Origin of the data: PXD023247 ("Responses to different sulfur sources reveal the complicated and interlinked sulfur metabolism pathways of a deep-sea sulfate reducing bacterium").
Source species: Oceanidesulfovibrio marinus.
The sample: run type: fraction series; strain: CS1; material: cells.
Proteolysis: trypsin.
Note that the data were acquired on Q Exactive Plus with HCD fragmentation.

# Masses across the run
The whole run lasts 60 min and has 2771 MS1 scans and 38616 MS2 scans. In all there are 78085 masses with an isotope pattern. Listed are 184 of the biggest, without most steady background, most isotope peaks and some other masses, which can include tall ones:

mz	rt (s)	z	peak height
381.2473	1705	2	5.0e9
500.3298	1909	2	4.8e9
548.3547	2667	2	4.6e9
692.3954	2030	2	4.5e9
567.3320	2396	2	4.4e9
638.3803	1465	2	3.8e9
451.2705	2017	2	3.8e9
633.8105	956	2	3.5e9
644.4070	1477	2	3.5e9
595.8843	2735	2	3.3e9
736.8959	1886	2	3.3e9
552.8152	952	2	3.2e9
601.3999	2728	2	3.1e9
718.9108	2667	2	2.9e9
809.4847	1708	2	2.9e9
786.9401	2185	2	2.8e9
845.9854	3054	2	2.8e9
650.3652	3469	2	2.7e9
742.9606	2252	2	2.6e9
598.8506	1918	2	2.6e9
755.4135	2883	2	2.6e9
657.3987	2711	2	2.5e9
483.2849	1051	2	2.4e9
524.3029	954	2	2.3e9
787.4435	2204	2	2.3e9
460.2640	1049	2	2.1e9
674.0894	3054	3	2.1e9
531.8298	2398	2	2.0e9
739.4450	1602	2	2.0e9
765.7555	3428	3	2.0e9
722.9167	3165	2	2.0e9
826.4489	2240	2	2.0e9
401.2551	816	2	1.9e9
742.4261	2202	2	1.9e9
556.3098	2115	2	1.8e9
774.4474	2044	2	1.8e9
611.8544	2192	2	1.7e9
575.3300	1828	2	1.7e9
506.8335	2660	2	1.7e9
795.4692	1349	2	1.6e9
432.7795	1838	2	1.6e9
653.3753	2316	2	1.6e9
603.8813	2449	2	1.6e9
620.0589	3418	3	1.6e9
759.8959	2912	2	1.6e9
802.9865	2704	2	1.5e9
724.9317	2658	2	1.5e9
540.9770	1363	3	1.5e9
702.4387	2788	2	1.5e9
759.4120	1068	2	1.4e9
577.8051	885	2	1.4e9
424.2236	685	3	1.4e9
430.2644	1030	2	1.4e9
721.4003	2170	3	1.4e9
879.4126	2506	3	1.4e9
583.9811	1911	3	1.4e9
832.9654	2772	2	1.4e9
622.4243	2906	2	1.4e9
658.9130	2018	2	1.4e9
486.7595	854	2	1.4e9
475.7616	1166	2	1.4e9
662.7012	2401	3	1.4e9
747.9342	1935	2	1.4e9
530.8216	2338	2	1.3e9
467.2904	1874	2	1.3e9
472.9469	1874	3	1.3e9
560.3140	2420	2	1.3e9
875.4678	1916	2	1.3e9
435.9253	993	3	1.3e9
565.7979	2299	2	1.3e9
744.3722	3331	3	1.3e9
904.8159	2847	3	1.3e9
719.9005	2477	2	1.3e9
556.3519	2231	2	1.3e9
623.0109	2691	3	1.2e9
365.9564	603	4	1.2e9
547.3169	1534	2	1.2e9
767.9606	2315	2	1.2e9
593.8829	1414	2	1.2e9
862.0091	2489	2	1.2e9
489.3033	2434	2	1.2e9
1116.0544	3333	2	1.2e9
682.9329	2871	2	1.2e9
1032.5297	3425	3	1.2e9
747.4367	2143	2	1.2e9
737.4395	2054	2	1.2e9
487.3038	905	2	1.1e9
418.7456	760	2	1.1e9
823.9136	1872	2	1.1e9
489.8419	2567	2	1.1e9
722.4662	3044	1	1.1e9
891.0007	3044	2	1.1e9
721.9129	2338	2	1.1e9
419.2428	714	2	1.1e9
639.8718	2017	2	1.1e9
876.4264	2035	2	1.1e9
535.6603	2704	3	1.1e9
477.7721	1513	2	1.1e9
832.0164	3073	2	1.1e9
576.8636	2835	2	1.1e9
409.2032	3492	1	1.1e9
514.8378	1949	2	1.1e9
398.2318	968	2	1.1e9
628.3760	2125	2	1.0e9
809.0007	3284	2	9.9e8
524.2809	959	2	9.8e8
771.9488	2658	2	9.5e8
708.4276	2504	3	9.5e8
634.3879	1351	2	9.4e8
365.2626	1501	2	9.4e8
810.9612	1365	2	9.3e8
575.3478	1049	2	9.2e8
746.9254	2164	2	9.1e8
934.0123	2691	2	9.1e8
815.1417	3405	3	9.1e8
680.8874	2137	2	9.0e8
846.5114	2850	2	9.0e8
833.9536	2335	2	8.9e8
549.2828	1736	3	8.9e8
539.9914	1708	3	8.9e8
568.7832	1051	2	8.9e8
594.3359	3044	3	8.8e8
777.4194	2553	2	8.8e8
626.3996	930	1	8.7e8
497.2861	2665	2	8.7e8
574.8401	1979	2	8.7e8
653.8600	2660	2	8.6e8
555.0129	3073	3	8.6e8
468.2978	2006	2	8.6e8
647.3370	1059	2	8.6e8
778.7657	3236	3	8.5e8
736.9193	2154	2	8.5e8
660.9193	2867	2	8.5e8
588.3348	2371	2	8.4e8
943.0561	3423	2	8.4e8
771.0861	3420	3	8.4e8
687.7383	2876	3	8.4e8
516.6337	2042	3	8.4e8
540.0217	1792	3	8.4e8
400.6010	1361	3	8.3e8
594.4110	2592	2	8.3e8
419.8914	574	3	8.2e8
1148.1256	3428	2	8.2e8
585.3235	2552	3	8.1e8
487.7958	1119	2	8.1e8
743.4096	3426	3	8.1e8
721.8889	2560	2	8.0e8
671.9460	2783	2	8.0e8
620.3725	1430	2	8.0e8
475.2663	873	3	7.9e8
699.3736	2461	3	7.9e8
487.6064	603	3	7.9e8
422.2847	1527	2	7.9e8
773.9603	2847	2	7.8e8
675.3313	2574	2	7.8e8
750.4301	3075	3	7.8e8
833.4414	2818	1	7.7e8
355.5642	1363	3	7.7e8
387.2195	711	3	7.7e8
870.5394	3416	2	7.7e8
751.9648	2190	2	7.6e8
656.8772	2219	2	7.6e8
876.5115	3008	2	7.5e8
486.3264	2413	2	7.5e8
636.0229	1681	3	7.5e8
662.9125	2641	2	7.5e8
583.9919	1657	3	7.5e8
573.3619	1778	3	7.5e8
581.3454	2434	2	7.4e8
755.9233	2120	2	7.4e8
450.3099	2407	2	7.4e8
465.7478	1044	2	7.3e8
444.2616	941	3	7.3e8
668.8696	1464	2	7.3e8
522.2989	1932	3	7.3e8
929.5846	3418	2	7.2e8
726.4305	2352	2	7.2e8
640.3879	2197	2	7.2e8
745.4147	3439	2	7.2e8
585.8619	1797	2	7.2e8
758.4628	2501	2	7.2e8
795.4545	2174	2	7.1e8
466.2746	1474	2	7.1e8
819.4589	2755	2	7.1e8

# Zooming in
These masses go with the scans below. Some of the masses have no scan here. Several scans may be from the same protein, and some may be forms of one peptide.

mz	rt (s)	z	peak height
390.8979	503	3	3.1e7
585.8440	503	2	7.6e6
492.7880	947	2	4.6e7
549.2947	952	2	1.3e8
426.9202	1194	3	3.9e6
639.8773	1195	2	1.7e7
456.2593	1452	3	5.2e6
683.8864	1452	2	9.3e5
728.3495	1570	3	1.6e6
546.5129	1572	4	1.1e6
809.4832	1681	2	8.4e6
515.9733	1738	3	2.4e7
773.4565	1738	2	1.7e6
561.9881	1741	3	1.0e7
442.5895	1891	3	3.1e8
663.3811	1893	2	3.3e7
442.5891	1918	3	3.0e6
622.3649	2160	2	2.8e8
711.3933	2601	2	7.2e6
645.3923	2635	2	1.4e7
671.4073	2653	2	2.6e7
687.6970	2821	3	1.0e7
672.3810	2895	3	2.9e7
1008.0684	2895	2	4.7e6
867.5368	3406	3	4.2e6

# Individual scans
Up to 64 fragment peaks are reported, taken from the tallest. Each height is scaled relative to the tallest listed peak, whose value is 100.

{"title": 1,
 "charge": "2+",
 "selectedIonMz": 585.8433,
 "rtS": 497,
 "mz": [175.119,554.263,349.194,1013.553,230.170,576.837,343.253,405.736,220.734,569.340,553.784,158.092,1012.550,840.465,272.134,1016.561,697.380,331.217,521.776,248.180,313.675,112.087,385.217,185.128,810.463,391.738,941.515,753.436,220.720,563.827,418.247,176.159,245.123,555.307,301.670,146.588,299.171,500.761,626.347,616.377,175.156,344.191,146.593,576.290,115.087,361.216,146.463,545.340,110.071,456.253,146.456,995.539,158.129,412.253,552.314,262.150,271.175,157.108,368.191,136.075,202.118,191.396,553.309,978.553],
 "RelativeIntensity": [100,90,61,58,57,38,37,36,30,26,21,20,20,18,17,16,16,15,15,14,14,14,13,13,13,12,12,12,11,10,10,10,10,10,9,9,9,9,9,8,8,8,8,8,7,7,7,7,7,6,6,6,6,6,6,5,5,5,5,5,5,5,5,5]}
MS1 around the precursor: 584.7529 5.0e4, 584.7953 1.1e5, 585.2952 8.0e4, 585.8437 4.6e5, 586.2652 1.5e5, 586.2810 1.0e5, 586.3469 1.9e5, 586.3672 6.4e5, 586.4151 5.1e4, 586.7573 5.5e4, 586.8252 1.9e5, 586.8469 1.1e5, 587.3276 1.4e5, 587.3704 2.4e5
Top hit: (tmt)-TSHAAIVSR (99%)
From: Phosphoenolpyruvate synthase (ppsA, A0ABX6NM34)
Peak annotations: [(175.119, "y1"), (262.150, "y2"), (361.216, "y3"), (545.340, "y5"), (616.377, "y6"), (753.436, "y7"), (840.465, "y8"), (331.217, "b1"), (418.247, "b2"), (555.307, "b3"), (626.347, "b4"), (313.675, "b4(2+)"), (697.380, "b5"), (349.194, "b5(2+)"), (810.463, "b6"), (405.736, "b6(2+)"), (157.108, "y1-18"), (158.092, "y1-17"), (245.123, "y2-17"), (344.191, "y3-17"), (978.553, "b8-18"), (576.837, "precursor-18(2+)"), (110.071, "Imm-H"), (112.087, "Imm-R-17"), (230.170, "whole tag")]

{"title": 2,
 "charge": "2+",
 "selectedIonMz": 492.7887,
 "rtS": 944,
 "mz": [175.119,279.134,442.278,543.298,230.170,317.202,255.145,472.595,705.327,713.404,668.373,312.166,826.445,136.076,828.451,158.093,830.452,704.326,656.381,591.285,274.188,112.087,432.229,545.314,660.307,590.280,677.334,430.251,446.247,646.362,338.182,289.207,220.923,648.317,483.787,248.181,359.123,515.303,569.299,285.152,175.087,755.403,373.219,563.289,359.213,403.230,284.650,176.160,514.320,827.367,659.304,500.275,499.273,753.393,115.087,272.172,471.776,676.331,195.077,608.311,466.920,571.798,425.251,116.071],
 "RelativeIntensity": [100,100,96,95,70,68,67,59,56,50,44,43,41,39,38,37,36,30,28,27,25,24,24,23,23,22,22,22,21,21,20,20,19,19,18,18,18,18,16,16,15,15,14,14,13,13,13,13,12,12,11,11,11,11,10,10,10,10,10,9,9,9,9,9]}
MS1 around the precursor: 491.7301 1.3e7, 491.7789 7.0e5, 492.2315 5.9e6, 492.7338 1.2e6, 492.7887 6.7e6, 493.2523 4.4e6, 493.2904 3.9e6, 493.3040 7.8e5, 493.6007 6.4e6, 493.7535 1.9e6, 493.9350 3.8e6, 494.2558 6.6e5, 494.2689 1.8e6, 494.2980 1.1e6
Top hit: (tmt)-SPELGPR (98%)
From: GAK system CofD-like protein (E8L03_06205, A0ABX6ND84)
Peak annotations: [(175.119, "y1"), (272.172, "y2"), (442.278, "y4"), (668.373, "y6"), (317.202, "b1"), (543.298, "b3"), (656.381, "b4"), (713.404, "b5"), (158.093, "y1-17"), (255.145, "y2-17"), (312.166, "y3-17"), (425.251, "y4-17"), (289.207, "a1"), (515.303, "a3"), (483.787, "precursor-18(2+)"), (112.087, "Imm-R-17"), (230.170, "whole tag")]

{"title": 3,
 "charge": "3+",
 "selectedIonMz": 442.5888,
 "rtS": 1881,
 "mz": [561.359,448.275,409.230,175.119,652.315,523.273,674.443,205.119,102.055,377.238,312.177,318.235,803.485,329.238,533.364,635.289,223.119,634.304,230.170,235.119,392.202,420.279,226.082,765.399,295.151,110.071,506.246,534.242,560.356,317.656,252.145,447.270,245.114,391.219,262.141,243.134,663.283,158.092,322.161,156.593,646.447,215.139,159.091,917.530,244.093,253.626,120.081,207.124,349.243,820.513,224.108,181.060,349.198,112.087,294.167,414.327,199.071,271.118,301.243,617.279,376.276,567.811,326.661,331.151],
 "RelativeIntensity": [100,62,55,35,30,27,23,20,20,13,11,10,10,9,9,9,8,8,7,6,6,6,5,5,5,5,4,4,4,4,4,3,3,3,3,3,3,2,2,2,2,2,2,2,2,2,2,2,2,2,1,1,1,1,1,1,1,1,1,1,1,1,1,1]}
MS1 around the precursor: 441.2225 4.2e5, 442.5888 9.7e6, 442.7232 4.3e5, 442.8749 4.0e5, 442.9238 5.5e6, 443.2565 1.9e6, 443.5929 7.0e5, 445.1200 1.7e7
Top hit: (tmt)-FALIENPHR (99%)
From: Aminotransferase (DQK91_00465, A0A6P1ZKY0)
Peak annotations: [(175.119, "y1"), (312.177, "y2"), (156.593, "y2(2+)"), (409.230, "y3"), (205.119, "y3(2+)"), (523.273, "y4"), (262.141, "y4(2+)"), (652.315, "y5"), (326.661, "y5(2+)"), (765.399, "y6"), (377.238, "b1"), (448.275, "b2"), (561.359, "b3"), (674.443, "b4"), (803.485, "b5"), (917.530, "b6"), (158.092, "y1-17"), (294.167, "y2-18"), (295.151, "y2-17"), (391.219, "y3-18"), (392.202, "y3-17"), (506.246, "y4-17"), (253.626, "y4-17(2+)"), (634.304, "y5-18"), (635.289, "y5-17"), (317.656, "y5-18(2+)"), (567.811, "b8-17(2+)"), (349.243, "a1"), (420.279, "a2"), (533.364, "a3"), (646.447, "a4"), (207.124, "PH-28 internal"), (215.139, "IE-28 internal"), (226.082, "EN-18 internal"), (235.119, "PH internal"), (243.134, "IE internal"), (244.093, "EN internal"), (102.055, "Imm-E"), (110.071, "Imm-H"), (112.087, "Imm-R-17"), (120.081, "Imm-F"), (230.170, "whole tag")]

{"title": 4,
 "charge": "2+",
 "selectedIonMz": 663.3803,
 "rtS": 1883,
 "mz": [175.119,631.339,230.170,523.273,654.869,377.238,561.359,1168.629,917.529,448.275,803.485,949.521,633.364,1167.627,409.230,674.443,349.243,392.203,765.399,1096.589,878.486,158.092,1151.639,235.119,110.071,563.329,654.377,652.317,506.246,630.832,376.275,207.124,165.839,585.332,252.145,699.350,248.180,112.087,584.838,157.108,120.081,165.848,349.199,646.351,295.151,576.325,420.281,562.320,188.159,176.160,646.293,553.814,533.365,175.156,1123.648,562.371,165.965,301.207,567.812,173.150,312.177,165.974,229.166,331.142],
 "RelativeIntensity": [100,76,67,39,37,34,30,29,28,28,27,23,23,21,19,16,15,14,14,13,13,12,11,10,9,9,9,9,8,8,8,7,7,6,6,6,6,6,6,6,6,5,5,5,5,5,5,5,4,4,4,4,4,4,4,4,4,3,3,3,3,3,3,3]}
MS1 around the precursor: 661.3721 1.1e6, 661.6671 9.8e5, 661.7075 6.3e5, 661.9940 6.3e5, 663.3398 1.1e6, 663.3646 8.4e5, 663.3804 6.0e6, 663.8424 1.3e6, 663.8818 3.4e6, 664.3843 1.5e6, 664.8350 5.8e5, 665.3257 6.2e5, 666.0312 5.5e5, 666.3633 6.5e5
The same neutral mass as scan 3, at another charge and at about the same time. The peaks in common include that scan's b5, b6, y1, y2, y3, y4, y5 and y6.
Top hit: (tmt)-FALIENPHR (99%)
From: Aminotransferase (DQK91_00465, A0A6P1ZKY0)
Peak annotations: [(175.119, "y1"), (312.177, "y2"), (409.230, "y3"), (523.273, "y4"), (652.317, "y5"), (765.399, "y6"), (878.486, "y7"), (949.521, "y8"), (377.238, "b1"), (448.275, "b2"), (561.359, "b3"), (674.443, "b4"), (803.485, "b5"), (917.529, "b6"), (1151.639, "b8"), (576.325, "b8(2+)"), (157.108, "y1-18"), (158.092, "y1-17"), (295.151, "y2-17"), (392.203, "y3-17"), (506.246, "y4-17"), (567.812, "b8-17(2+)"), (349.243, "a1"), (420.281, "a2"), (533.365, "a3"), (1123.648, "a8"), (654.377, "precursor-18(2+)"), (654.869, "precursor-17(2+)"), (207.124, "PH-28 internal"), (235.119, "PH internal"), (110.071, "Imm-H"), (112.087, "Imm-R-17"), (120.081, "Imm-F"), (230.170, "whole tag")]

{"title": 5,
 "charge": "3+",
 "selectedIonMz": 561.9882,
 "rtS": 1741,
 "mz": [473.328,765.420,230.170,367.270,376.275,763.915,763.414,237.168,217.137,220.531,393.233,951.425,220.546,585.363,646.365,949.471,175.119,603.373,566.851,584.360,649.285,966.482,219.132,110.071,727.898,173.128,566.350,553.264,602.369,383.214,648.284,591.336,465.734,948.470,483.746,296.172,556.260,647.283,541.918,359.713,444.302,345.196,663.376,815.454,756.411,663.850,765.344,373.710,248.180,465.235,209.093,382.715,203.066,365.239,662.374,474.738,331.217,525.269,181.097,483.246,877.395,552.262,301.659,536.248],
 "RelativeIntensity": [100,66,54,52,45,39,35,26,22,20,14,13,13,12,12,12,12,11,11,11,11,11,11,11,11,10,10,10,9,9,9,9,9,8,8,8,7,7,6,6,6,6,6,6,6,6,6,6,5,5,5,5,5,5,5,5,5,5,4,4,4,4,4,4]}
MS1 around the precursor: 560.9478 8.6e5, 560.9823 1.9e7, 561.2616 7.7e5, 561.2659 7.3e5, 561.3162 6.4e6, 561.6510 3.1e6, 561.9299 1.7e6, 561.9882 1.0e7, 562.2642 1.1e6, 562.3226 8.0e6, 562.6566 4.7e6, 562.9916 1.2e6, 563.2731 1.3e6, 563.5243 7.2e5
Top hit: (tmt)-YC(cam)PWDK(tmt)K(tmt) (95%)
From: Large ribosomal subunit protein bL33 (rpmG, A0A6P1ZL04)
Peak annotations: [(376.275, "y1"), (367.270, "y2(2+)"), (566.350, "y5(2+)"), (646.365, "y6(2+)"), (393.233, "b1"), (553.264, "b2"), (951.425, "b5"), (365.239, "a1"), (525.269, "a2"), (230.170, "whole tag"), (566.851, "y5(2+) M+1")]

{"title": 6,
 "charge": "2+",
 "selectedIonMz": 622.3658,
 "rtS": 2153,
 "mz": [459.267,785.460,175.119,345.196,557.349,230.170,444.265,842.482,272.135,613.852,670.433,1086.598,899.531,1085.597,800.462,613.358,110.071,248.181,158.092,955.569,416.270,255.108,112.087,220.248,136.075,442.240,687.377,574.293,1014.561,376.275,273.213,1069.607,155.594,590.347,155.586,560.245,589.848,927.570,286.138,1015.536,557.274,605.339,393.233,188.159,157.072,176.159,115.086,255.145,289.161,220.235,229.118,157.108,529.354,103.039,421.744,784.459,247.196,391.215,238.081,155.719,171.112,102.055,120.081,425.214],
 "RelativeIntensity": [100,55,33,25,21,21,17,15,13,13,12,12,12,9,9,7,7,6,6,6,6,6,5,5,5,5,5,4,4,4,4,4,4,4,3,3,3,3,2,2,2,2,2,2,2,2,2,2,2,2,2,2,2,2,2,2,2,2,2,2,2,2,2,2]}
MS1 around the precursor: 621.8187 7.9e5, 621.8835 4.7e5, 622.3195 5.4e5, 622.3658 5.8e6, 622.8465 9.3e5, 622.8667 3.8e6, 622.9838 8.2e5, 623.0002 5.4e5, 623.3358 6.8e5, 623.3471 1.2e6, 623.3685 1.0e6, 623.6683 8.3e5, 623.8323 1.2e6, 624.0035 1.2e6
Top hit: (tmt)-DVLIDGLNR (99%)
From: Aminotransferase (DQK91_00465, A0A6P1ZKY0)
Peak annotations: [(175.119, "y1"), (289.161, "y2"), (459.267, "y4"), (574.293, "y5"), (687.377, "y6"), (800.462, "y7"), (899.531, "y8"), (345.196, "b1"), (444.265, "b2"), (557.349, "b3"), (670.433, "b4"), (785.460, "b5"), (842.482, "b6"), (955.569, "b7"), (1069.607, "b8"), (157.108, "y1-18"), (158.092, "y1-17"), (272.135, "y2-17"), (442.240, "y4-17"), (416.270, "a2"), (529.354, "a3"), (927.570, "a7"), (613.358, "precursor-18(2+)"), (613.852, "precursor-17(2+)"), (171.112, "GL internal"), (229.118, "ID internal"), (286.138, "IDG internal"), (112.087, "Imm-R-17"), (230.170, "whole tag")]

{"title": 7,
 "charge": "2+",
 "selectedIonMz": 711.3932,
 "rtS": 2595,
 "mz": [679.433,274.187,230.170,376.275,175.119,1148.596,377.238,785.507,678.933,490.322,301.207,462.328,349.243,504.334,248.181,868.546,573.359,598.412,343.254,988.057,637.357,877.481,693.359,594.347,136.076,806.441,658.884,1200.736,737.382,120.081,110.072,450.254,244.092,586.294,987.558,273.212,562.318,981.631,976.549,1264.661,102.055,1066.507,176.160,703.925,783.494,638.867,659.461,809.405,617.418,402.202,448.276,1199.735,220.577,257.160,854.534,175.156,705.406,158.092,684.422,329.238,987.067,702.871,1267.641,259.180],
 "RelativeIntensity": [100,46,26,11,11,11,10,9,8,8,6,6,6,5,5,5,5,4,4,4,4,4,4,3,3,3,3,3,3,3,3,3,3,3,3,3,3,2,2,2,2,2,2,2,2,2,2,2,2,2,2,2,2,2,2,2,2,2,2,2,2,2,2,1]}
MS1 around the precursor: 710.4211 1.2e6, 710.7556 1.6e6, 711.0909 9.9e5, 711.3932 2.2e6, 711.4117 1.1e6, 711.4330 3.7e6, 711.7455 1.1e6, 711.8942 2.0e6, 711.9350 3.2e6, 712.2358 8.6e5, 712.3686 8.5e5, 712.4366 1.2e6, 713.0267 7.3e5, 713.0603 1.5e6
Top hit: (tmt)-AFNMIAVGDVR (99%)
From: GAK system CofD-like protein (E8L03_06205, A0ABX6ND84)
Peak annotations: [(175.119, "y1"), (274.187, "y2"), (301.207, "b1"), (448.276, "b2"), (562.318, "b3"), (693.359, "b4"), (806.441, "b5"), (877.481, "b6"), (976.549, "b7"), (1148.596, "b9"), (158.092, "y1-17"), (257.160, "y2-17"), (273.212, "a1"), (120.081, "Imm-F"), (230.170, "whole tag")]

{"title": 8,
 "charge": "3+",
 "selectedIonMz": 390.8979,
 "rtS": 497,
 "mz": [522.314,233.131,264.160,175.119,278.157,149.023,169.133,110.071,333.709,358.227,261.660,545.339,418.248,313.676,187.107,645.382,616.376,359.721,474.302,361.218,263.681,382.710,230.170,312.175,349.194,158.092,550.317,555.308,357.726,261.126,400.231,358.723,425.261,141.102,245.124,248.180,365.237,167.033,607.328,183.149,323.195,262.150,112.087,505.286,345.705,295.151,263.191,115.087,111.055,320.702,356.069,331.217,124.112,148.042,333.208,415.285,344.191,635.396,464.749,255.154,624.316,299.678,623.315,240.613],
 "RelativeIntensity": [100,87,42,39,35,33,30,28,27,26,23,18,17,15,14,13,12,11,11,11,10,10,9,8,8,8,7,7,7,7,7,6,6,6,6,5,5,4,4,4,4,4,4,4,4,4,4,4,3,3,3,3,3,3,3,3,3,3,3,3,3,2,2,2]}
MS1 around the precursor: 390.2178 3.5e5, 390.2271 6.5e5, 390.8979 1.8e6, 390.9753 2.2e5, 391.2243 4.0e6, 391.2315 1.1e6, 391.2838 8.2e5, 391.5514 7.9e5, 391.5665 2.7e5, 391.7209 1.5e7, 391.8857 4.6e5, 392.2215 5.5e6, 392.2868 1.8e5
The same neutral mass as scan 1, at another charge and at about the same time. Recurring here: scan 1's b3, b4(2+), b5(2+), y1, y2, y3, y5 and y6.
Top hit: (tmt)-TSHAAIVSR (99%)
From: Phosphoenolpyruvate synthase (ppsA, A0ABX6NM34)
Peak annotations: [(175.119, "y1"), (262.150, "y2"), (361.218, "y3"), (474.302, "y4"), (545.339, "y5"), (616.376, "y6"), (331.217, "b1"), (418.248, "b2"), (555.308, "b3"), (278.157, "b3(2+)"), (313.676, "b4(2+)"), (349.194, "b5(2+)"), (158.092, "y1-17"), (245.124, "y2-17"), (344.191, "y3-17"), (110.071, "Imm-H"), (112.087, "Imm-R-17"), (230.170, "whole tag")]

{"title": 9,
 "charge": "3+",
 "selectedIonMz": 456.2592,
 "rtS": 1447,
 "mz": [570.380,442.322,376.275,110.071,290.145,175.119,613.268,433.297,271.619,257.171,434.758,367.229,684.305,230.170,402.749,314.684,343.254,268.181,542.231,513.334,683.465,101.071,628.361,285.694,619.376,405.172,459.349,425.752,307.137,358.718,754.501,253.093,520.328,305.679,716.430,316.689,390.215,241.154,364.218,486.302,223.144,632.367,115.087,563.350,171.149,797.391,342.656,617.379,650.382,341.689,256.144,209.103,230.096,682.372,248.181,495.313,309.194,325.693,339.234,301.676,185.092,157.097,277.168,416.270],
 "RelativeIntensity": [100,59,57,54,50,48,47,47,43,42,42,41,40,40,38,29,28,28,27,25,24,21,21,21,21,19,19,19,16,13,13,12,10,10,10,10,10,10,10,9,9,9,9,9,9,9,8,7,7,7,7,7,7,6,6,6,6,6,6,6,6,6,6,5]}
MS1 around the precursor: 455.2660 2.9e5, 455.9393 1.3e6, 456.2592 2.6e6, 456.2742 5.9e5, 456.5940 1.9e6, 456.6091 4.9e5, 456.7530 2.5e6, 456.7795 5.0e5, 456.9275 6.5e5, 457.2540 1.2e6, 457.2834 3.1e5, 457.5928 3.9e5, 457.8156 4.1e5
Top hit: (tmt)-LVQIAAHDDR (99%)
From: Uncharacterized protein (DQK91_12840, A0A6P1ZGA5)
Peak annotations: [(175.119, "y1"), (290.145, "y2"), (405.172, "y3"), (542.231, "y4"), (271.619, "y4(2+)"), (613.268, "y5"), (307.137, "y5(2+)"), (684.305, "y6"), (342.656, "y6(2+)"), (797.391, "y7"), (343.254, "b1"), (442.322, "b2"), (570.380, "b3"), (683.465, "b4"), (754.501, "b5"), (209.103, "AH internal"), (253.093, "HD internal"), (101.071, "Imm-Q"), (110.071, "Imm-H"), (230.170, "whole tag")]

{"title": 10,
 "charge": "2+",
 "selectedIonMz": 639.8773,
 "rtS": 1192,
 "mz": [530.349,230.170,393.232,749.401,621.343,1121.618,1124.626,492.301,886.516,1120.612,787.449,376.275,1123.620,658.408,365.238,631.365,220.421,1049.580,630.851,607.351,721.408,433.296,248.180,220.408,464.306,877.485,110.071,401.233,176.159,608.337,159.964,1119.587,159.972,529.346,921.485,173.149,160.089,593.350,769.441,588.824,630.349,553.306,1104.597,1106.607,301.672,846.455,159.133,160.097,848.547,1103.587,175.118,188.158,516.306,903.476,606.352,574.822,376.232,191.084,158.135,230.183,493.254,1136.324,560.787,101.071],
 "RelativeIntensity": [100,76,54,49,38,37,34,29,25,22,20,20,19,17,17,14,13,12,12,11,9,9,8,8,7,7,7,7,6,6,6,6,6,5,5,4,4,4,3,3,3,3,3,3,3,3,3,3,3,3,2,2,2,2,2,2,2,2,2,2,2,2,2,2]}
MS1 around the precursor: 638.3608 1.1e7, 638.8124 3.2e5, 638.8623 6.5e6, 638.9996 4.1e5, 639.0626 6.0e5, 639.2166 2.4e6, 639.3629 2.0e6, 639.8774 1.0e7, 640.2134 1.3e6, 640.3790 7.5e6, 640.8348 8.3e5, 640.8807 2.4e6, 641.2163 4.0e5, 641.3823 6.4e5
Top hit: (tmt)-YVEQPGK(tmt) (99%)
From: Uncharacterized protein (E8L03_14920, A0ABX6NHS5)
Peak annotations: [(376.275, "y1"), (433.296, "y2"), (530.349, "y3"), (658.408, "y4"), (787.449, "y5"), (886.516, "y6"), (393.232, "b1"), (492.301, "b2"), (621.343, "b3"), (749.401, "b4"), (846.455, "b5"), (903.476, "b6"), (769.441, "y5-18"), (365.238, "a1"), (464.306, "a2"), (593.350, "a3"), (721.408, "a4"), (631.365, "precursor-17(2+)"), (101.071, "Imm-Q"), (230.170, "whole tag")]

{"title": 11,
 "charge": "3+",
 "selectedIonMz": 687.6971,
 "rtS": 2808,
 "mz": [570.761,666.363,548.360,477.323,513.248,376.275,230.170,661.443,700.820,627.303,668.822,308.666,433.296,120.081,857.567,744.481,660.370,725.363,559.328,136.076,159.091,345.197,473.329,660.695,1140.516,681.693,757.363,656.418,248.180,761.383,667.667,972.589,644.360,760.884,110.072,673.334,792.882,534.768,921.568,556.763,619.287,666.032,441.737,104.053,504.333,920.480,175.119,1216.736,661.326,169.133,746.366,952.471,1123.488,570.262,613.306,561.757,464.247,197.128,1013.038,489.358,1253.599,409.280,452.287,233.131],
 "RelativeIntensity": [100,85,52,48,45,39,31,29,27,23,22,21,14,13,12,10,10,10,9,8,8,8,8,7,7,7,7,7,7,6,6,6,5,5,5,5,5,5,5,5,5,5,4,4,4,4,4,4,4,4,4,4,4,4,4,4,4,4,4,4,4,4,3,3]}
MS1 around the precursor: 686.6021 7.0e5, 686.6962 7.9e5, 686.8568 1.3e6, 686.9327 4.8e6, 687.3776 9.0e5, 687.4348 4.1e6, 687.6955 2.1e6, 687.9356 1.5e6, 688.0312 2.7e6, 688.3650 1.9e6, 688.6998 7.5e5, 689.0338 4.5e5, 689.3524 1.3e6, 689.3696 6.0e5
Top hit: (tmt)-DRDFFDDLM(ox)LATK(tmt) (99%)
From: Aminotransferase (DQK91_00465, A0A6P1ZKY0)
Peak annotations: [(376.275, "y1"), (477.323, "y2"), (548.360, "y3"), (661.443, "y4"), (921.568, "y6"), (345.197, "b1"), (308.666, "b3(2+)"), (513.248, "b6(2+)"), (1140.516, "b7"), (570.761, "b7(2+)"), (1253.599, "b8"), (627.303, "b8(2+)"), (700.820, "b9(2+)"), (757.363, "b10(2+)"), (792.882, "b11(2+)"), (744.481, "y5-64"), (857.567, "y6-64"), (972.589, "y7-64"), (746.366, "b4-17"), (1123.488, "b7-17"), (561.757, "b7-18(2+)"), (666.363, "precursor-64(3+)"), (681.693, "precursor-18(3+)"), (104.053, "Imm-M"), (120.081, "Imm-F"), (230.170, "whole tag")]

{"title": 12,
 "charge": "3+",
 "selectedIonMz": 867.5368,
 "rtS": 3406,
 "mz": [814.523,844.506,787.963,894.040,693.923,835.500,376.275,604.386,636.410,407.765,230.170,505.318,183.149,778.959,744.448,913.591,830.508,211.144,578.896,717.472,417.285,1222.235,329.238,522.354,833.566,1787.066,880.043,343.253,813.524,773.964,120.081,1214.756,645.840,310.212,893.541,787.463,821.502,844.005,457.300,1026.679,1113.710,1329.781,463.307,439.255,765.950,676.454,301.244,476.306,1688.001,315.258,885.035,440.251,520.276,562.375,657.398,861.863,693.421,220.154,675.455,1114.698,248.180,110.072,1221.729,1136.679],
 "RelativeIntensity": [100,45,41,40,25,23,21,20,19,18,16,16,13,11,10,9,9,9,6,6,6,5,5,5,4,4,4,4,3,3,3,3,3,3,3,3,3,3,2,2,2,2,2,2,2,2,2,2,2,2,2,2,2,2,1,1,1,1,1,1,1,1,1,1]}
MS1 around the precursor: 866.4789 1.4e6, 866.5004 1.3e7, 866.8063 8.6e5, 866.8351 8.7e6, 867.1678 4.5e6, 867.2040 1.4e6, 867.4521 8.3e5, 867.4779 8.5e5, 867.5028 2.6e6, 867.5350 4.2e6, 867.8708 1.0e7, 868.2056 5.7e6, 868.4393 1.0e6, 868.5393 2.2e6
Top hit: (tmt)-VFK(tmt)PLLDDTSLVPIVEK(tmt) (99%)
From: Phosphoenolpyruvate synthase (ppsA, A0ABX6NM34)
Peak annotations: [(376.275, "y1"), (505.318, "y2"), (604.386, "y3"), (717.472, "y4"), (814.523, "y5"), (407.765, "y5(2+)"), (913.591, "y6"), (457.300, "y6(2+)"), (1026.679, "y7"), (1113.710, "y8"), (1214.756, "y9"), (1329.781, "y10"), (1136.679, "y16(2+)"), (329.238, "b1"), (476.306, "b2"), (833.566, "b3"), (417.285, "b3(2+)"), (522.354, "b5(2+)"), (578.896, "b6(2+)"), (636.410, "b7(2+)"), (693.923, "b8(2+)"), (744.448, "b9(2+)"), (787.963, "b10(2+)"), (1688.001, "b11"), (844.506, "b11(2+)"), (1787.066, "b12"), (894.040, "b12(2+)"), (778.959, "b10-18(2+)"), (835.500, "b11-18(2+)"), (885.035, "b12-18(2+)"), (301.244, "a1"), (861.863, "precursor-17(3+)"), (183.149, "PL-28 internal"), (211.144, "PL internal"), (310.212, "LVP internal"), (439.255, "PLLD internal"), (120.081, "Imm-F"), (230.170, "whole tag")]

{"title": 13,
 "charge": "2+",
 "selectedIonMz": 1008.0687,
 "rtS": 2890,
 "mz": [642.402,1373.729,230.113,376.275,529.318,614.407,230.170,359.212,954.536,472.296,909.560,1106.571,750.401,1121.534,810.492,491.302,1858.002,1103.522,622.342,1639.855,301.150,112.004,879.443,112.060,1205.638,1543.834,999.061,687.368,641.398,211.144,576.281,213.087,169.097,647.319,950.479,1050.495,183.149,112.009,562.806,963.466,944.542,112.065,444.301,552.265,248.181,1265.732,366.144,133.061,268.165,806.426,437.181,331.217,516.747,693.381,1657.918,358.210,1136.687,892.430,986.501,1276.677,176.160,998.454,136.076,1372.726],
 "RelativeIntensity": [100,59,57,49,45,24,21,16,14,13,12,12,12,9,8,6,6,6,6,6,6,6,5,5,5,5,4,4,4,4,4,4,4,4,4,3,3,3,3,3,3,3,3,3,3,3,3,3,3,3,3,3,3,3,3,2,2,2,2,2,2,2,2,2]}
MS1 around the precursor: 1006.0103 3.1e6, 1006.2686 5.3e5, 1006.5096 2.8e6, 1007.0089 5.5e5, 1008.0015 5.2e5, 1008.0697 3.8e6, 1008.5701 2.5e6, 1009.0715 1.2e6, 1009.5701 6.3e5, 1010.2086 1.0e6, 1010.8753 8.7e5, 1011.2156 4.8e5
Top hit: (tmt)-ELGIPAVVGAEGAMDK(tmt) (99%)
From: Phosphoenolpyruvate synthase (ppsA, A0ABX6NM34)
Peak annotations: [(376.275, "y1"), (491.302, "y2"), (622.342, "y3"), (693.381, "y4"), (750.401, "y5"), (879.443, "y6"), (950.479, "y7"), (1106.571, "y9"), (1205.638, "y10"), (1276.677, "y11"), (1373.729, "y12"), (687.368, "y12(2+)"), (1543.834, "y14"), (359.212, "b1"), (472.296, "b2"), (529.318, "b3"), (642.402, "b4"), (810.492, "b6"), (909.560, "b7"), (1136.687, "b10"), (1265.732, "b11"), (1639.855, "b15"), (331.217, "a1"), (444.301, "a2"), (614.407, "a4"), (999.061, "precursor-18(2+)"), (169.097, "PA internal"), (183.149, "IP-28 internal"), (211.144, "IP internal"), (268.165, "GIP internal"), (230.170, "whole tag")]

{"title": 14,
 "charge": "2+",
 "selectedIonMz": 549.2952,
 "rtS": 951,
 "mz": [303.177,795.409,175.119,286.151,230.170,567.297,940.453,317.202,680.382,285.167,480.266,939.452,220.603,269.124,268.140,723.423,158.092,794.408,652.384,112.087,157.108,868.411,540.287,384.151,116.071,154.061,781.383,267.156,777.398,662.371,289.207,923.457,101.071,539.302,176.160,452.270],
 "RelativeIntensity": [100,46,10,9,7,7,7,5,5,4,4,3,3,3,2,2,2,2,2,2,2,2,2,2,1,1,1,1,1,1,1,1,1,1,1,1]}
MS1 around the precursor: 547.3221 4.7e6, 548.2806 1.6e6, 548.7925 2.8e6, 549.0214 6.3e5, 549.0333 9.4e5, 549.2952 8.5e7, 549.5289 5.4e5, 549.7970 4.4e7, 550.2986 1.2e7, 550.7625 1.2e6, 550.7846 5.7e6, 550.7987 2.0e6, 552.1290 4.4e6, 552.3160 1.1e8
Top hit: (tmt)-SYSLDQR (95%)
From: Phosphoenolpyruvate synthase (ppsA, A0ABX6NM34)
Peak annotations: [(175.119, "y1"), (303.177, "y2"), (781.383, "y6"), (317.202, "b1"), (480.266, "b2"), (567.297, "b3"), (680.382, "b4"), (795.409, "b5"), (157.108, "y1-18"), (158.092, "y1-17"), (285.167, "y2-18"), (286.151, "y2-17"), (662.371, "b4-18"), (777.398, "b5-18"), (289.207, "a1"), (452.270, "a2"), (539.302, "a3"), (652.384, "a4"), (540.287, "precursor-18(2+)"), (101.071, "Imm-Q"), (112.087, "Imm-R-17"), (230.170, "whole tag")]

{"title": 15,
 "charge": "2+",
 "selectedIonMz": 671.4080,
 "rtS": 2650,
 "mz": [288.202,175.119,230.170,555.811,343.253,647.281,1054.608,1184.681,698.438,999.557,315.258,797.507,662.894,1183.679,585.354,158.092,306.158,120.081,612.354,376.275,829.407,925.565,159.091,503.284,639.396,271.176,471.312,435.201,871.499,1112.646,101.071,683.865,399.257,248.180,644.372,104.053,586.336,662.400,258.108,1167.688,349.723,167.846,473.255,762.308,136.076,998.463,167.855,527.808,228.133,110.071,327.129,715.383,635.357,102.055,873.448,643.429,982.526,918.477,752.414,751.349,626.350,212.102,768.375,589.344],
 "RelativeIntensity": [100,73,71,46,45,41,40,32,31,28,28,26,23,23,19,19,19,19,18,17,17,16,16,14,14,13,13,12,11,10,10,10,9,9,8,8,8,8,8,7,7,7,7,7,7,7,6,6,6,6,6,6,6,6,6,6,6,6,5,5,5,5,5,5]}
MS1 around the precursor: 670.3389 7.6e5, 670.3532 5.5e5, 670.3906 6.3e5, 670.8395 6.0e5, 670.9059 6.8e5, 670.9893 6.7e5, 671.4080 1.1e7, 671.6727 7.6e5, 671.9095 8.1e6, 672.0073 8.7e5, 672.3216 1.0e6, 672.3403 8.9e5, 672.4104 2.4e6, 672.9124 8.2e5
Top hit: (tmt)-IQNIVQELR (99%)
From: Transcription termination/antitermination protein NusA (nusA, A0A6P1ZGN3)
Peak annotations: [(175.119, "y1"), (288.202, "y2"), (644.372, "y5"), (871.499, "y7"), (999.557, "y8"), (343.253, "b1"), (471.312, "b2"), (585.354, "b3"), (698.438, "b4"), (797.507, "b5"), (925.565, "b6"), (1054.608, "b7"), (1167.688, "b8"), (158.092, "y1-17"), (271.176, "y2-17"), (982.526, "y8-17"), (315.258, "a1"), (662.400, "precursor-18(2+)"), (662.894, "precursor-17(2+)"), (228.133, "NI internal"), (258.108, "QE internal"), (101.071, "Imm-Q"), (102.055, "Imm-E"), (230.170, "whole tag")]

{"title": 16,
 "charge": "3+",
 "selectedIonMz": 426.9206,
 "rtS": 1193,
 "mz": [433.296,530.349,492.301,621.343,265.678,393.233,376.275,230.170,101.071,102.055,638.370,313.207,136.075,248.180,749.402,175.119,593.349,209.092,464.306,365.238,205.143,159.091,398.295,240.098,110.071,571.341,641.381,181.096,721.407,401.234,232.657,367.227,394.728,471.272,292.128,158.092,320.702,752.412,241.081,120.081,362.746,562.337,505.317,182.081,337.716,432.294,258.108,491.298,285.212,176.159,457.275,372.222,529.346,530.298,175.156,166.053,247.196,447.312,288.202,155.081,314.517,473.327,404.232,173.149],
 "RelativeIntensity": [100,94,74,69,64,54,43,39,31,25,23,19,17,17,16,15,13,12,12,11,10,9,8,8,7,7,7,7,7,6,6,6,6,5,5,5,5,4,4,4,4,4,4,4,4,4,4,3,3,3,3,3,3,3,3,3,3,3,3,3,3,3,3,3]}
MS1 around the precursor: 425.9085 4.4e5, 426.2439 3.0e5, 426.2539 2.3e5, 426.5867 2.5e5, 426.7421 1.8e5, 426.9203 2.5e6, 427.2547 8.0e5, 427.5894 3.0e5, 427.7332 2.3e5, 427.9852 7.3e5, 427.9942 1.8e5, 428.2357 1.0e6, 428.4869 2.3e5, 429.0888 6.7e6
The same neutral mass as scan 10, in a different charge state and at about the same time. Recurring here: scan 10's b1, b2, b3, b4, y1, y2 and y3.
Top hit: (tmt)-YVEQPGK(tmt) (99%)
From: Uncharacterized protein (E8L03_14920, A0ABX6NHS5)
Peak annotations: [(376.275, "y1"), (433.296, "y2"), (530.349, "y3"), (265.678, "y3(2+)"), (393.233, "b1"), (492.301, "b2"), (621.343, "b3"), (749.402, "b4"), (641.381, "y4-17"), (365.238, "a1"), (464.306, "a2"), (593.349, "a3"), (721.407, "a4"), (155.081, "PG internal"), (240.098, "EQ-18 internal"), (258.108, "EQ internal"), (101.071, "Imm-Q"), (102.055, "Imm-E"), (136.075, "Imm-Y"), (230.170, "whole tag")]

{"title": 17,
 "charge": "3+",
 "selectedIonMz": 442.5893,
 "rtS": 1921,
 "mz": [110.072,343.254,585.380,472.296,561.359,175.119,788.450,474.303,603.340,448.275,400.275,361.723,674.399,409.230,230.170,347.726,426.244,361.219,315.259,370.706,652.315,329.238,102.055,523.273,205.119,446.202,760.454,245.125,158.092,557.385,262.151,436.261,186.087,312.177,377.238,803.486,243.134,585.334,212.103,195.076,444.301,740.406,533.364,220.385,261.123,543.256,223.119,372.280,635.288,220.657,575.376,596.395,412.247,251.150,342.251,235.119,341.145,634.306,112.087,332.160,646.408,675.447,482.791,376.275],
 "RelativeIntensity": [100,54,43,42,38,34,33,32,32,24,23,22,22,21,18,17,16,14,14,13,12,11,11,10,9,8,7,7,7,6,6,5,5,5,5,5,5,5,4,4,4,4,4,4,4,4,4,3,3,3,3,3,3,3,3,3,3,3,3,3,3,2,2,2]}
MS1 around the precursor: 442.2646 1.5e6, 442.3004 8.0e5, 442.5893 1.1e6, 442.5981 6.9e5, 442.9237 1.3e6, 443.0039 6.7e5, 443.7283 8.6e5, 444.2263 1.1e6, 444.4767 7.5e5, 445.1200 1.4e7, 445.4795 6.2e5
Same neutral mass as scan 4, at another charge. Shared peaks include that scan's b2, b3, b5, y1, y2, y3, y4 and y5.
Top hit: (tmt)-FALIENPHR (99%)
From: Aminotransferase (DQK91_00465, A0A6P1ZKY0)
Peak annotations: [(175.119, "y1"), (312.177, "y2"), (409.230, "y3"), (205.119, "y3(2+)"), (523.273, "y4"), (652.315, "y5"), (377.238, "b1"), (448.275, "b2"), (561.359, "b3"), (803.486, "b5"), (158.092, "y1-17"), (634.306, "y5-18"), (635.288, "y5-17"), (533.364, "a3"), (341.145, "ENP internal"), (102.055, "Imm-E"), (110.072, "Imm-H"), (112.087, "Imm-R-17"), (230.170, "whole tag")]

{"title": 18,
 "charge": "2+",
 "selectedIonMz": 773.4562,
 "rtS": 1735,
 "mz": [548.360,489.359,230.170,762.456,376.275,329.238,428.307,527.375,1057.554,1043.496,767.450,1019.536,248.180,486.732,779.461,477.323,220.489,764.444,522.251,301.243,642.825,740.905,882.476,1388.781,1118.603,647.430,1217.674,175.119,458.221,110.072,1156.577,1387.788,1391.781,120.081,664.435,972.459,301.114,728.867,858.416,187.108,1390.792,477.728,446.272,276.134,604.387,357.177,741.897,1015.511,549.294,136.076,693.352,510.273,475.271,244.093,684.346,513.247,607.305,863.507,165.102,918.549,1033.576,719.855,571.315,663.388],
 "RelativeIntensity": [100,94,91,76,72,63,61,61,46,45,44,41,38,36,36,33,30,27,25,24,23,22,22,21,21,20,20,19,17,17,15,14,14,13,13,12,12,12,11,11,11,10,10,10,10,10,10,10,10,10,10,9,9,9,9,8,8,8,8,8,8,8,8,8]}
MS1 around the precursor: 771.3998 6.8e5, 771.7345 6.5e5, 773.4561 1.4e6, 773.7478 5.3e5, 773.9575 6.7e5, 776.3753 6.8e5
Top hit: (tmt)-VVVHDYDIK(tmt) (99%)
From: Uncharacterized protein (E8L03_14920, A0ABX6NHS5)
Peak annotations: [(376.275, "y1"), (489.359, "y2"), (604.387, "y3"), (767.450, "y4"), (882.476, "y5"), (1019.536, "y6"), (510.273, "y6(2+)"), (1118.603, "y7"), (1217.674, "y8"), (329.238, "b1"), (428.307, "b2"), (527.375, "b3"), (664.435, "b4"), (779.461, "b5"), (1057.554, "b7"), (301.243, "a1"), (764.444, "precursor-18(2+)"), (110.072, "Imm-H"), (136.076, "Imm-Y"), (230.170, "whole tag")]

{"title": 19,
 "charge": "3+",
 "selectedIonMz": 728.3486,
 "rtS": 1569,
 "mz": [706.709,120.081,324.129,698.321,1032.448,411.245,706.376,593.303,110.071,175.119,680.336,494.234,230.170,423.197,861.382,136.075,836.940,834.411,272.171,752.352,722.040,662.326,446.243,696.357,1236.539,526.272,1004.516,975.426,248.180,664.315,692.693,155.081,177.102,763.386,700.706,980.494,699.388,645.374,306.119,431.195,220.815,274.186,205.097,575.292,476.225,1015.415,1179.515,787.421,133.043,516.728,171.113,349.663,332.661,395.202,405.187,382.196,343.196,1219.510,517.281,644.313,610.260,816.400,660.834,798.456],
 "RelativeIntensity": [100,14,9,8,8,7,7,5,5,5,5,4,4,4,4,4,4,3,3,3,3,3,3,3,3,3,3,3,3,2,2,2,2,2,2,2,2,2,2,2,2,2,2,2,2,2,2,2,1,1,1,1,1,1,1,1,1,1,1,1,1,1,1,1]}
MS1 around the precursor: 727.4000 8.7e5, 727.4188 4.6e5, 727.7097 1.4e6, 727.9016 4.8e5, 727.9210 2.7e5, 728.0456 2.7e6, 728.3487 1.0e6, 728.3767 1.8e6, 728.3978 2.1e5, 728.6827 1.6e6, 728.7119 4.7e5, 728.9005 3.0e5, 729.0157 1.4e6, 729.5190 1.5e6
Top hit: EGHVAVSPGLGFGNYGDDHVR (99%)
From: Aminotransferase (DQK91_00465, A0A6P1ZKY0)
Peak annotations: [(175.119, "y1"), (274.186, "y2"), (411.245, "y3"), (526.272, "y4"), (698.321, "y6"), (349.663, "y6(2+)"), (861.382, "y7"), (431.195, "y7(2+)"), (975.426, "y8"), (1032.448, "y9"), (516.728, "y9(2+)"), (1179.515, "y10"), (1236.539, "y11"), (752.352, "y14(2+)"), (324.129, "b3"), (423.197, "b4"), (494.234, "b5"), (593.303, "b6"), (680.336, "b7"), (834.411, "b9"), (1004.516, "b11"), (1015.415, "y9-17"), (1219.510, "y11-17"), (610.260, "y11-17(2+)"), (306.119, "b3-18"), (405.187, "b4-18"), (476.225, "b5-18"), (575.292, "b6-18"), (662.326, "b7-18"), (816.400, "b9-18"), (395.202, "a4"), (155.081, "PG internal"), (171.113, "VA internal"), (177.102, "GF-28 internal"), (205.097, "GF internal"), (110.071, "Imm-H"), (120.081, "Imm-F"), (136.075, "Imm-Y")]

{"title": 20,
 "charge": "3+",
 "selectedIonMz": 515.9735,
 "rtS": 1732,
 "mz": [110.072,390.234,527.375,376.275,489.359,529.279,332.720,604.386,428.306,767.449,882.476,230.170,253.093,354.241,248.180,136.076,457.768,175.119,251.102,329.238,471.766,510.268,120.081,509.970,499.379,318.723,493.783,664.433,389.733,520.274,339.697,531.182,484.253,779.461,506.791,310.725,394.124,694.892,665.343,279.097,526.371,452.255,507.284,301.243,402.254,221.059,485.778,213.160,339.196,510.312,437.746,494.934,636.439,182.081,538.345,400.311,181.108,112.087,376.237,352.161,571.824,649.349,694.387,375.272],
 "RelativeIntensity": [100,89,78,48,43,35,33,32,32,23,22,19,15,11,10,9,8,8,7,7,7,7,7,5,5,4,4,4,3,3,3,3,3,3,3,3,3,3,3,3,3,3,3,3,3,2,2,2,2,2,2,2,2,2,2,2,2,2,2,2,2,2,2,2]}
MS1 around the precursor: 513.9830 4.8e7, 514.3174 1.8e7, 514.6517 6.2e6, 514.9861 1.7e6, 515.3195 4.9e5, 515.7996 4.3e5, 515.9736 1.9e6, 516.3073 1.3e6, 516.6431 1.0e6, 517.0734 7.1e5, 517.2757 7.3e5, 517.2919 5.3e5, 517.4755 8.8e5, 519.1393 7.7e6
The same neutral mass as scan 18, at another charge and at about the same time. Recurring here: that scan's b4, b5, y1, y2, y3, y4, y5 and y6(2+).
Top hit: (tmt)-VVVHDYDIK(tmt) (99%)
From: Uncharacterized protein (E8L03_14920, A0ABX6NHS5)
Peak annotations: [(376.275, "y1"), (489.359, "y2"), (604.386, "y3"), (767.449, "y4"), (882.476, "y5"), (510.268, "y6(2+)"), (329.238, "b1"), (428.306, "b2"), (527.375, "b3"), (664.433, "b4"), (332.720, "b4(2+)"), (779.461, "b5"), (390.234, "b5(2+)"), (471.766, "b6(2+)"), (529.279, "b7(2+)"), (520.274, "b7-18(2+)"), (301.243, "a1"), (400.311, "a2"), (499.379, "a3"), (636.439, "a4"), (509.970, "precursor-18(3+)"), (251.102, "DY-28 internal"), (253.093, "HD internal"), (279.097, "DY internal"), (352.161, "VHD internal"), (394.124, "DYD internal"), (531.182, "HDYD internal"), (110.072, "Imm-H"), (136.076, "Imm-Y"), (230.170, "whole tag")]

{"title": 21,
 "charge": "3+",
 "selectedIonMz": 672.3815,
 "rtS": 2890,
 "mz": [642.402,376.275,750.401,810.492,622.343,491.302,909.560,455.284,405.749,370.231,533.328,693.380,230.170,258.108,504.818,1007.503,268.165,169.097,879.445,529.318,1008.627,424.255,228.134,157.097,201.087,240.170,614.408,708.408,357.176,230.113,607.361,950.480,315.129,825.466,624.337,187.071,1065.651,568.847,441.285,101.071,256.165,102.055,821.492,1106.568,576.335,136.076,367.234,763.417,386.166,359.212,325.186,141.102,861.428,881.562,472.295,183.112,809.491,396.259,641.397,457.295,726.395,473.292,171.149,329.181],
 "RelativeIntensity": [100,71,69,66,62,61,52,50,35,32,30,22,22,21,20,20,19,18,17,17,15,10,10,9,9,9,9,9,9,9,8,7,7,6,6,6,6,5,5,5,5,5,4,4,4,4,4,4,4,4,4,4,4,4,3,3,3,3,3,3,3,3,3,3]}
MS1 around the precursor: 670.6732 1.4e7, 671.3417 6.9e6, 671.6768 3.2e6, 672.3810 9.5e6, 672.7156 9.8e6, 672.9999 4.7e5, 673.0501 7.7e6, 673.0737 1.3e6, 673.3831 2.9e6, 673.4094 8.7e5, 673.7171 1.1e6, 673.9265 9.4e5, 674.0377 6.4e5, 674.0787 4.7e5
The same neutral mass as scan 13, in a different charge state and at about the same time. The peaks in common include that scan's y1, y2, y3, y4, y5, y6, y7 and y9.
Top hit: (tmt)-ELGIPAVVGAEGAMDK(tmt) (99%)
From: Phosphoenolpyruvate synthase (ppsA, A0ABX6NM34)
Peak annotations: [(376.275, "y1"), (491.302, "y2"), (622.343, "y3"), (693.380, "y4"), (750.401, "y5"), (879.445, "y6"), (950.480, "y7"), (1007.503, "y8"), (1106.568, "y9"), (359.212, "b1"), (472.295, "b2"), (529.318, "b3"), (642.402, "b4"), (810.492, "b6"), (909.560, "b7"), (1008.627, "b8"), (1065.651, "b9"), (473.292, "y2-18"), (861.428, "y6-18"), (763.417, "y14-18(2+)"), (614.408, "a4"), (881.562, "a7"), (141.102, "PA-28 internal"), (157.097, "VG internal"), (169.097, "PA internal"), (187.071, "EG internal"), (201.087, "AE internal"), (228.134, "VGA internal"), (256.165, "VVG internal"), (258.108, "GAE internal"), (268.165, "GIP internal"), (315.129, "GAEG internal"), (357.176, "VGAE internal"), (367.234, "PAVV internal"), (424.255, "PAVVG internal"), (102.055, "Imm-E"), (230.170, "whole tag")]

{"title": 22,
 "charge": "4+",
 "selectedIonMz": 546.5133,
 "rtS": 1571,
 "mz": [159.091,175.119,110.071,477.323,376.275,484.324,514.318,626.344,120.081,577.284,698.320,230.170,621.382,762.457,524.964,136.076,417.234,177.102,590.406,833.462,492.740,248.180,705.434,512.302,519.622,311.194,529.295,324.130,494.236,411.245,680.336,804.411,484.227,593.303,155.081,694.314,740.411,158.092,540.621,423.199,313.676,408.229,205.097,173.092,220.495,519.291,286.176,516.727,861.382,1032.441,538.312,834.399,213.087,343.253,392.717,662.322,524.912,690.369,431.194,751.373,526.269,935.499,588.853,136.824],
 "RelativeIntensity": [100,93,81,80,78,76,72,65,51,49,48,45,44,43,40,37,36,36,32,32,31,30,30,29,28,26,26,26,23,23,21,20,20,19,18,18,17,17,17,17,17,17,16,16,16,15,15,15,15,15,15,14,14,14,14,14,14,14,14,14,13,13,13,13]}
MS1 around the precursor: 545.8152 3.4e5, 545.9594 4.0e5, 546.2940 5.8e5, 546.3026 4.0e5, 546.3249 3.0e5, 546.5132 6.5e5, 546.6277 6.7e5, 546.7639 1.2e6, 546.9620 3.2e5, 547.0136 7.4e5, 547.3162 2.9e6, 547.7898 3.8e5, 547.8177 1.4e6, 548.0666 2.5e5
Same neutral mass as scan 19, in a different charge state and at about the same time. The peaks in common include scan 19's y1, y3, y4, y6, y7, y7(2+), y9 and y9(2+).
Top hit: EGHVAVSPGLGFGNYGDDHVR (98%)
From: Aminotransferase (DQK91_00465, A0A6P1ZKY0)
Peak annotations: [(175.119, "y1"), (411.245, "y3"), (526.269, "y4"), (698.320, "y6"), (861.382, "y7"), (431.194, "y7(2+)"), (1032.441, "y9"), (516.727, "y9(2+)"), (324.130, "b3"), (423.199, "b4"), (494.236, "b5"), (593.303, "b6"), (680.336, "b7"), (834.399, "b9"), (158.092, "y1-17"), (662.322, "b7-18"), (110.071, "Imm-H"), (120.081, "Imm-F"), (136.076, "Imm-Y")]

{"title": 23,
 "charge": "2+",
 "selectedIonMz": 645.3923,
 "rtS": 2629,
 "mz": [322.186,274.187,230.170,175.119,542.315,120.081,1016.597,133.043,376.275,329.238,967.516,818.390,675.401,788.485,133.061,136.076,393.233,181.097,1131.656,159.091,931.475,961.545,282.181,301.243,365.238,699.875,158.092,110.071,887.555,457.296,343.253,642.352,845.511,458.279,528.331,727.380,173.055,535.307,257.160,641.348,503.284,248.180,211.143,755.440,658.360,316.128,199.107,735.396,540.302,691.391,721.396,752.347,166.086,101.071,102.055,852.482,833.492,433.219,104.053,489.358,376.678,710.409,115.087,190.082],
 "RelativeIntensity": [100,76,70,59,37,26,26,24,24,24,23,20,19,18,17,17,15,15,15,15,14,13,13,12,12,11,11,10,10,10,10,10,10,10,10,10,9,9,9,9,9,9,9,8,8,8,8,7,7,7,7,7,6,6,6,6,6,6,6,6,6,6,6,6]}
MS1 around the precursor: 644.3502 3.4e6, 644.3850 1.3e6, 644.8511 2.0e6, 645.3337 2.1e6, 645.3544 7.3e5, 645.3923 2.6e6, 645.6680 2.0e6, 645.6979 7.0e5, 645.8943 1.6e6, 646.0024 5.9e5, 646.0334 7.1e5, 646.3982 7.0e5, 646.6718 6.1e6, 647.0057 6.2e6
Top hit: (tmt)-VQAFIVEVR (99%)
From: Transcription termination/antitermination protein NusA (nusA, A0A6P1ZGN3)
Peak annotations: [(175.119, "y1"), (274.187, "y2"), (833.492, "y7"), (961.545, "y8"), (329.238, "b1"), (457.296, "b2"), (528.331, "b3"), (675.401, "b4"), (788.485, "b5"), (887.555, "b6"), (1016.597, "b7"), (158.092, "y1-17"), (257.160, "y2-17"), (301.243, "a1"), (101.071, "Imm-Q"), (102.055, "Imm-E"), (120.081, "Imm-F"), (230.170, "whole tag")]

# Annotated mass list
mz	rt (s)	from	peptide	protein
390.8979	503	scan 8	(tmt)-TSHAAIVSR	ppsA
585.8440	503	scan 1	(tmt)-TSHAAIVSR	ppsA
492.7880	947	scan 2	(tmt)-SPELGPR	GAK system CofD-like protein (A0ABX6ND84)
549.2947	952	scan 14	(tmt)-SYSLDQR	ppsA
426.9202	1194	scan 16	(tmt)-YVEQPGK(tmt)	Uncharacterized protein (A0ABX6NHS5)
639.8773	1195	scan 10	(tmt)-YVEQPGK(tmt)	Uncharacterized protein (A0ABX6NHS5)
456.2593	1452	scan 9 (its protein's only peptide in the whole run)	(tmt)-LVQIAAHDDR	Uncharacterized protein (A0A6P1ZGA5) (rests on one peptide)
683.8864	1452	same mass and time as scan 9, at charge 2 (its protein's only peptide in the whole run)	(tmt)-LVQIAAHDDR	Uncharacterized protein (A0A6P1ZGA5) (rests on one peptide)
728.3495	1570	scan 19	EGHVAVSPGLGFGNYGDDHVR	Aminotransferase (A0A6P1ZKY0)
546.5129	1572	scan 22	EGHVAVSPGLGFGNYGDDHVR	Aminotransferase (A0A6P1ZKY0)
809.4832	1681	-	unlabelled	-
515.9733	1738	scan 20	(tmt)-VVVHDYDIK(tmt)	Uncharacterized protein (A0ABX6NHS5)
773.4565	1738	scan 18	(tmt)-VVVHDYDIK(tmt)	Uncharacterized protein (A0ABX6NHS5)
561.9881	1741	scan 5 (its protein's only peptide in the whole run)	(tmt)-YC(cam)PWDK(tmt)K(tmt)	rpmG (rests on one peptide)
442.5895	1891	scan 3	(tmt)-FALIENPHR	Aminotransferase (A0A6P1ZKY0)
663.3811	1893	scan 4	(tmt)-FALIENPHR	Aminotransferase (A0A6P1ZKY0)
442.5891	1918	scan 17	(tmt)-FALIENPHR	Aminotransferase (A0A6P1ZKY0)
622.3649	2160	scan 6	(tmt)-DVLIDGLNR	Aminotransferase (A0A6P1ZKY0)
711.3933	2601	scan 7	(tmt)-AFNMIAVGDVR	GAK system CofD-like protein (A0ABX6ND84)
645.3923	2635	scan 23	(tmt)-VQAFIVEVR	nusA
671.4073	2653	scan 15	(tmt)-IQNIVQELR	nusA
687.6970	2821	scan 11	(tmt)-DRDFFDDLM(ox)LATK(tmt)	Aminotransferase (A0A6P1ZKY0)
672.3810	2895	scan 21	(tmt)-ELGIPAVVGAEGAMDK(tmt)	ppsA
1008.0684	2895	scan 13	(tmt)-ELGIPAVVGAEGAMDK(tmt)	ppsA
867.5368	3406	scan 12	(tmt)-VFK(tmt)PLLDDTSLVPIVEK(tmt)	ppsA

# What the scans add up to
- Scans 1, 8, 12, 13, 14 and 21: 4 peptides of Phosphoenolpyruvate synthase (ppsA, A0ABX6NM34). These scans cover residues 241-257, 348-354 and 418-442 of its 797 residues.
- Scans 2 and 7: 2 peptides of GAK system CofD-like protein (E8L03_06205, A0ABX6ND84). These scans cover residues 25-31 and 74-84 of its 401 residues.
- Scans 3, 4, 6, 11, 17, 19 and 22: 4 peptides of Aminotransferase (DQK91_00465, A0A6P1ZKY0). These scans cover residues 150-162, 304-312 and 349-378 of its 398 residues.
- Scans 10, 16, 18 and 20: 2 peptides of Uncharacterized protein (E8L03_14920, A0ABX6NHS5). These scans cover residues 81-89 and 244-250 of its 286 residues.
- Scans 15 and 23: 2 peptides of Transcription termination/antitermination protein NusA (nusA, A0A6P1ZGN3). These scans cover residues 178-186 and 258-266 of its 459 residues.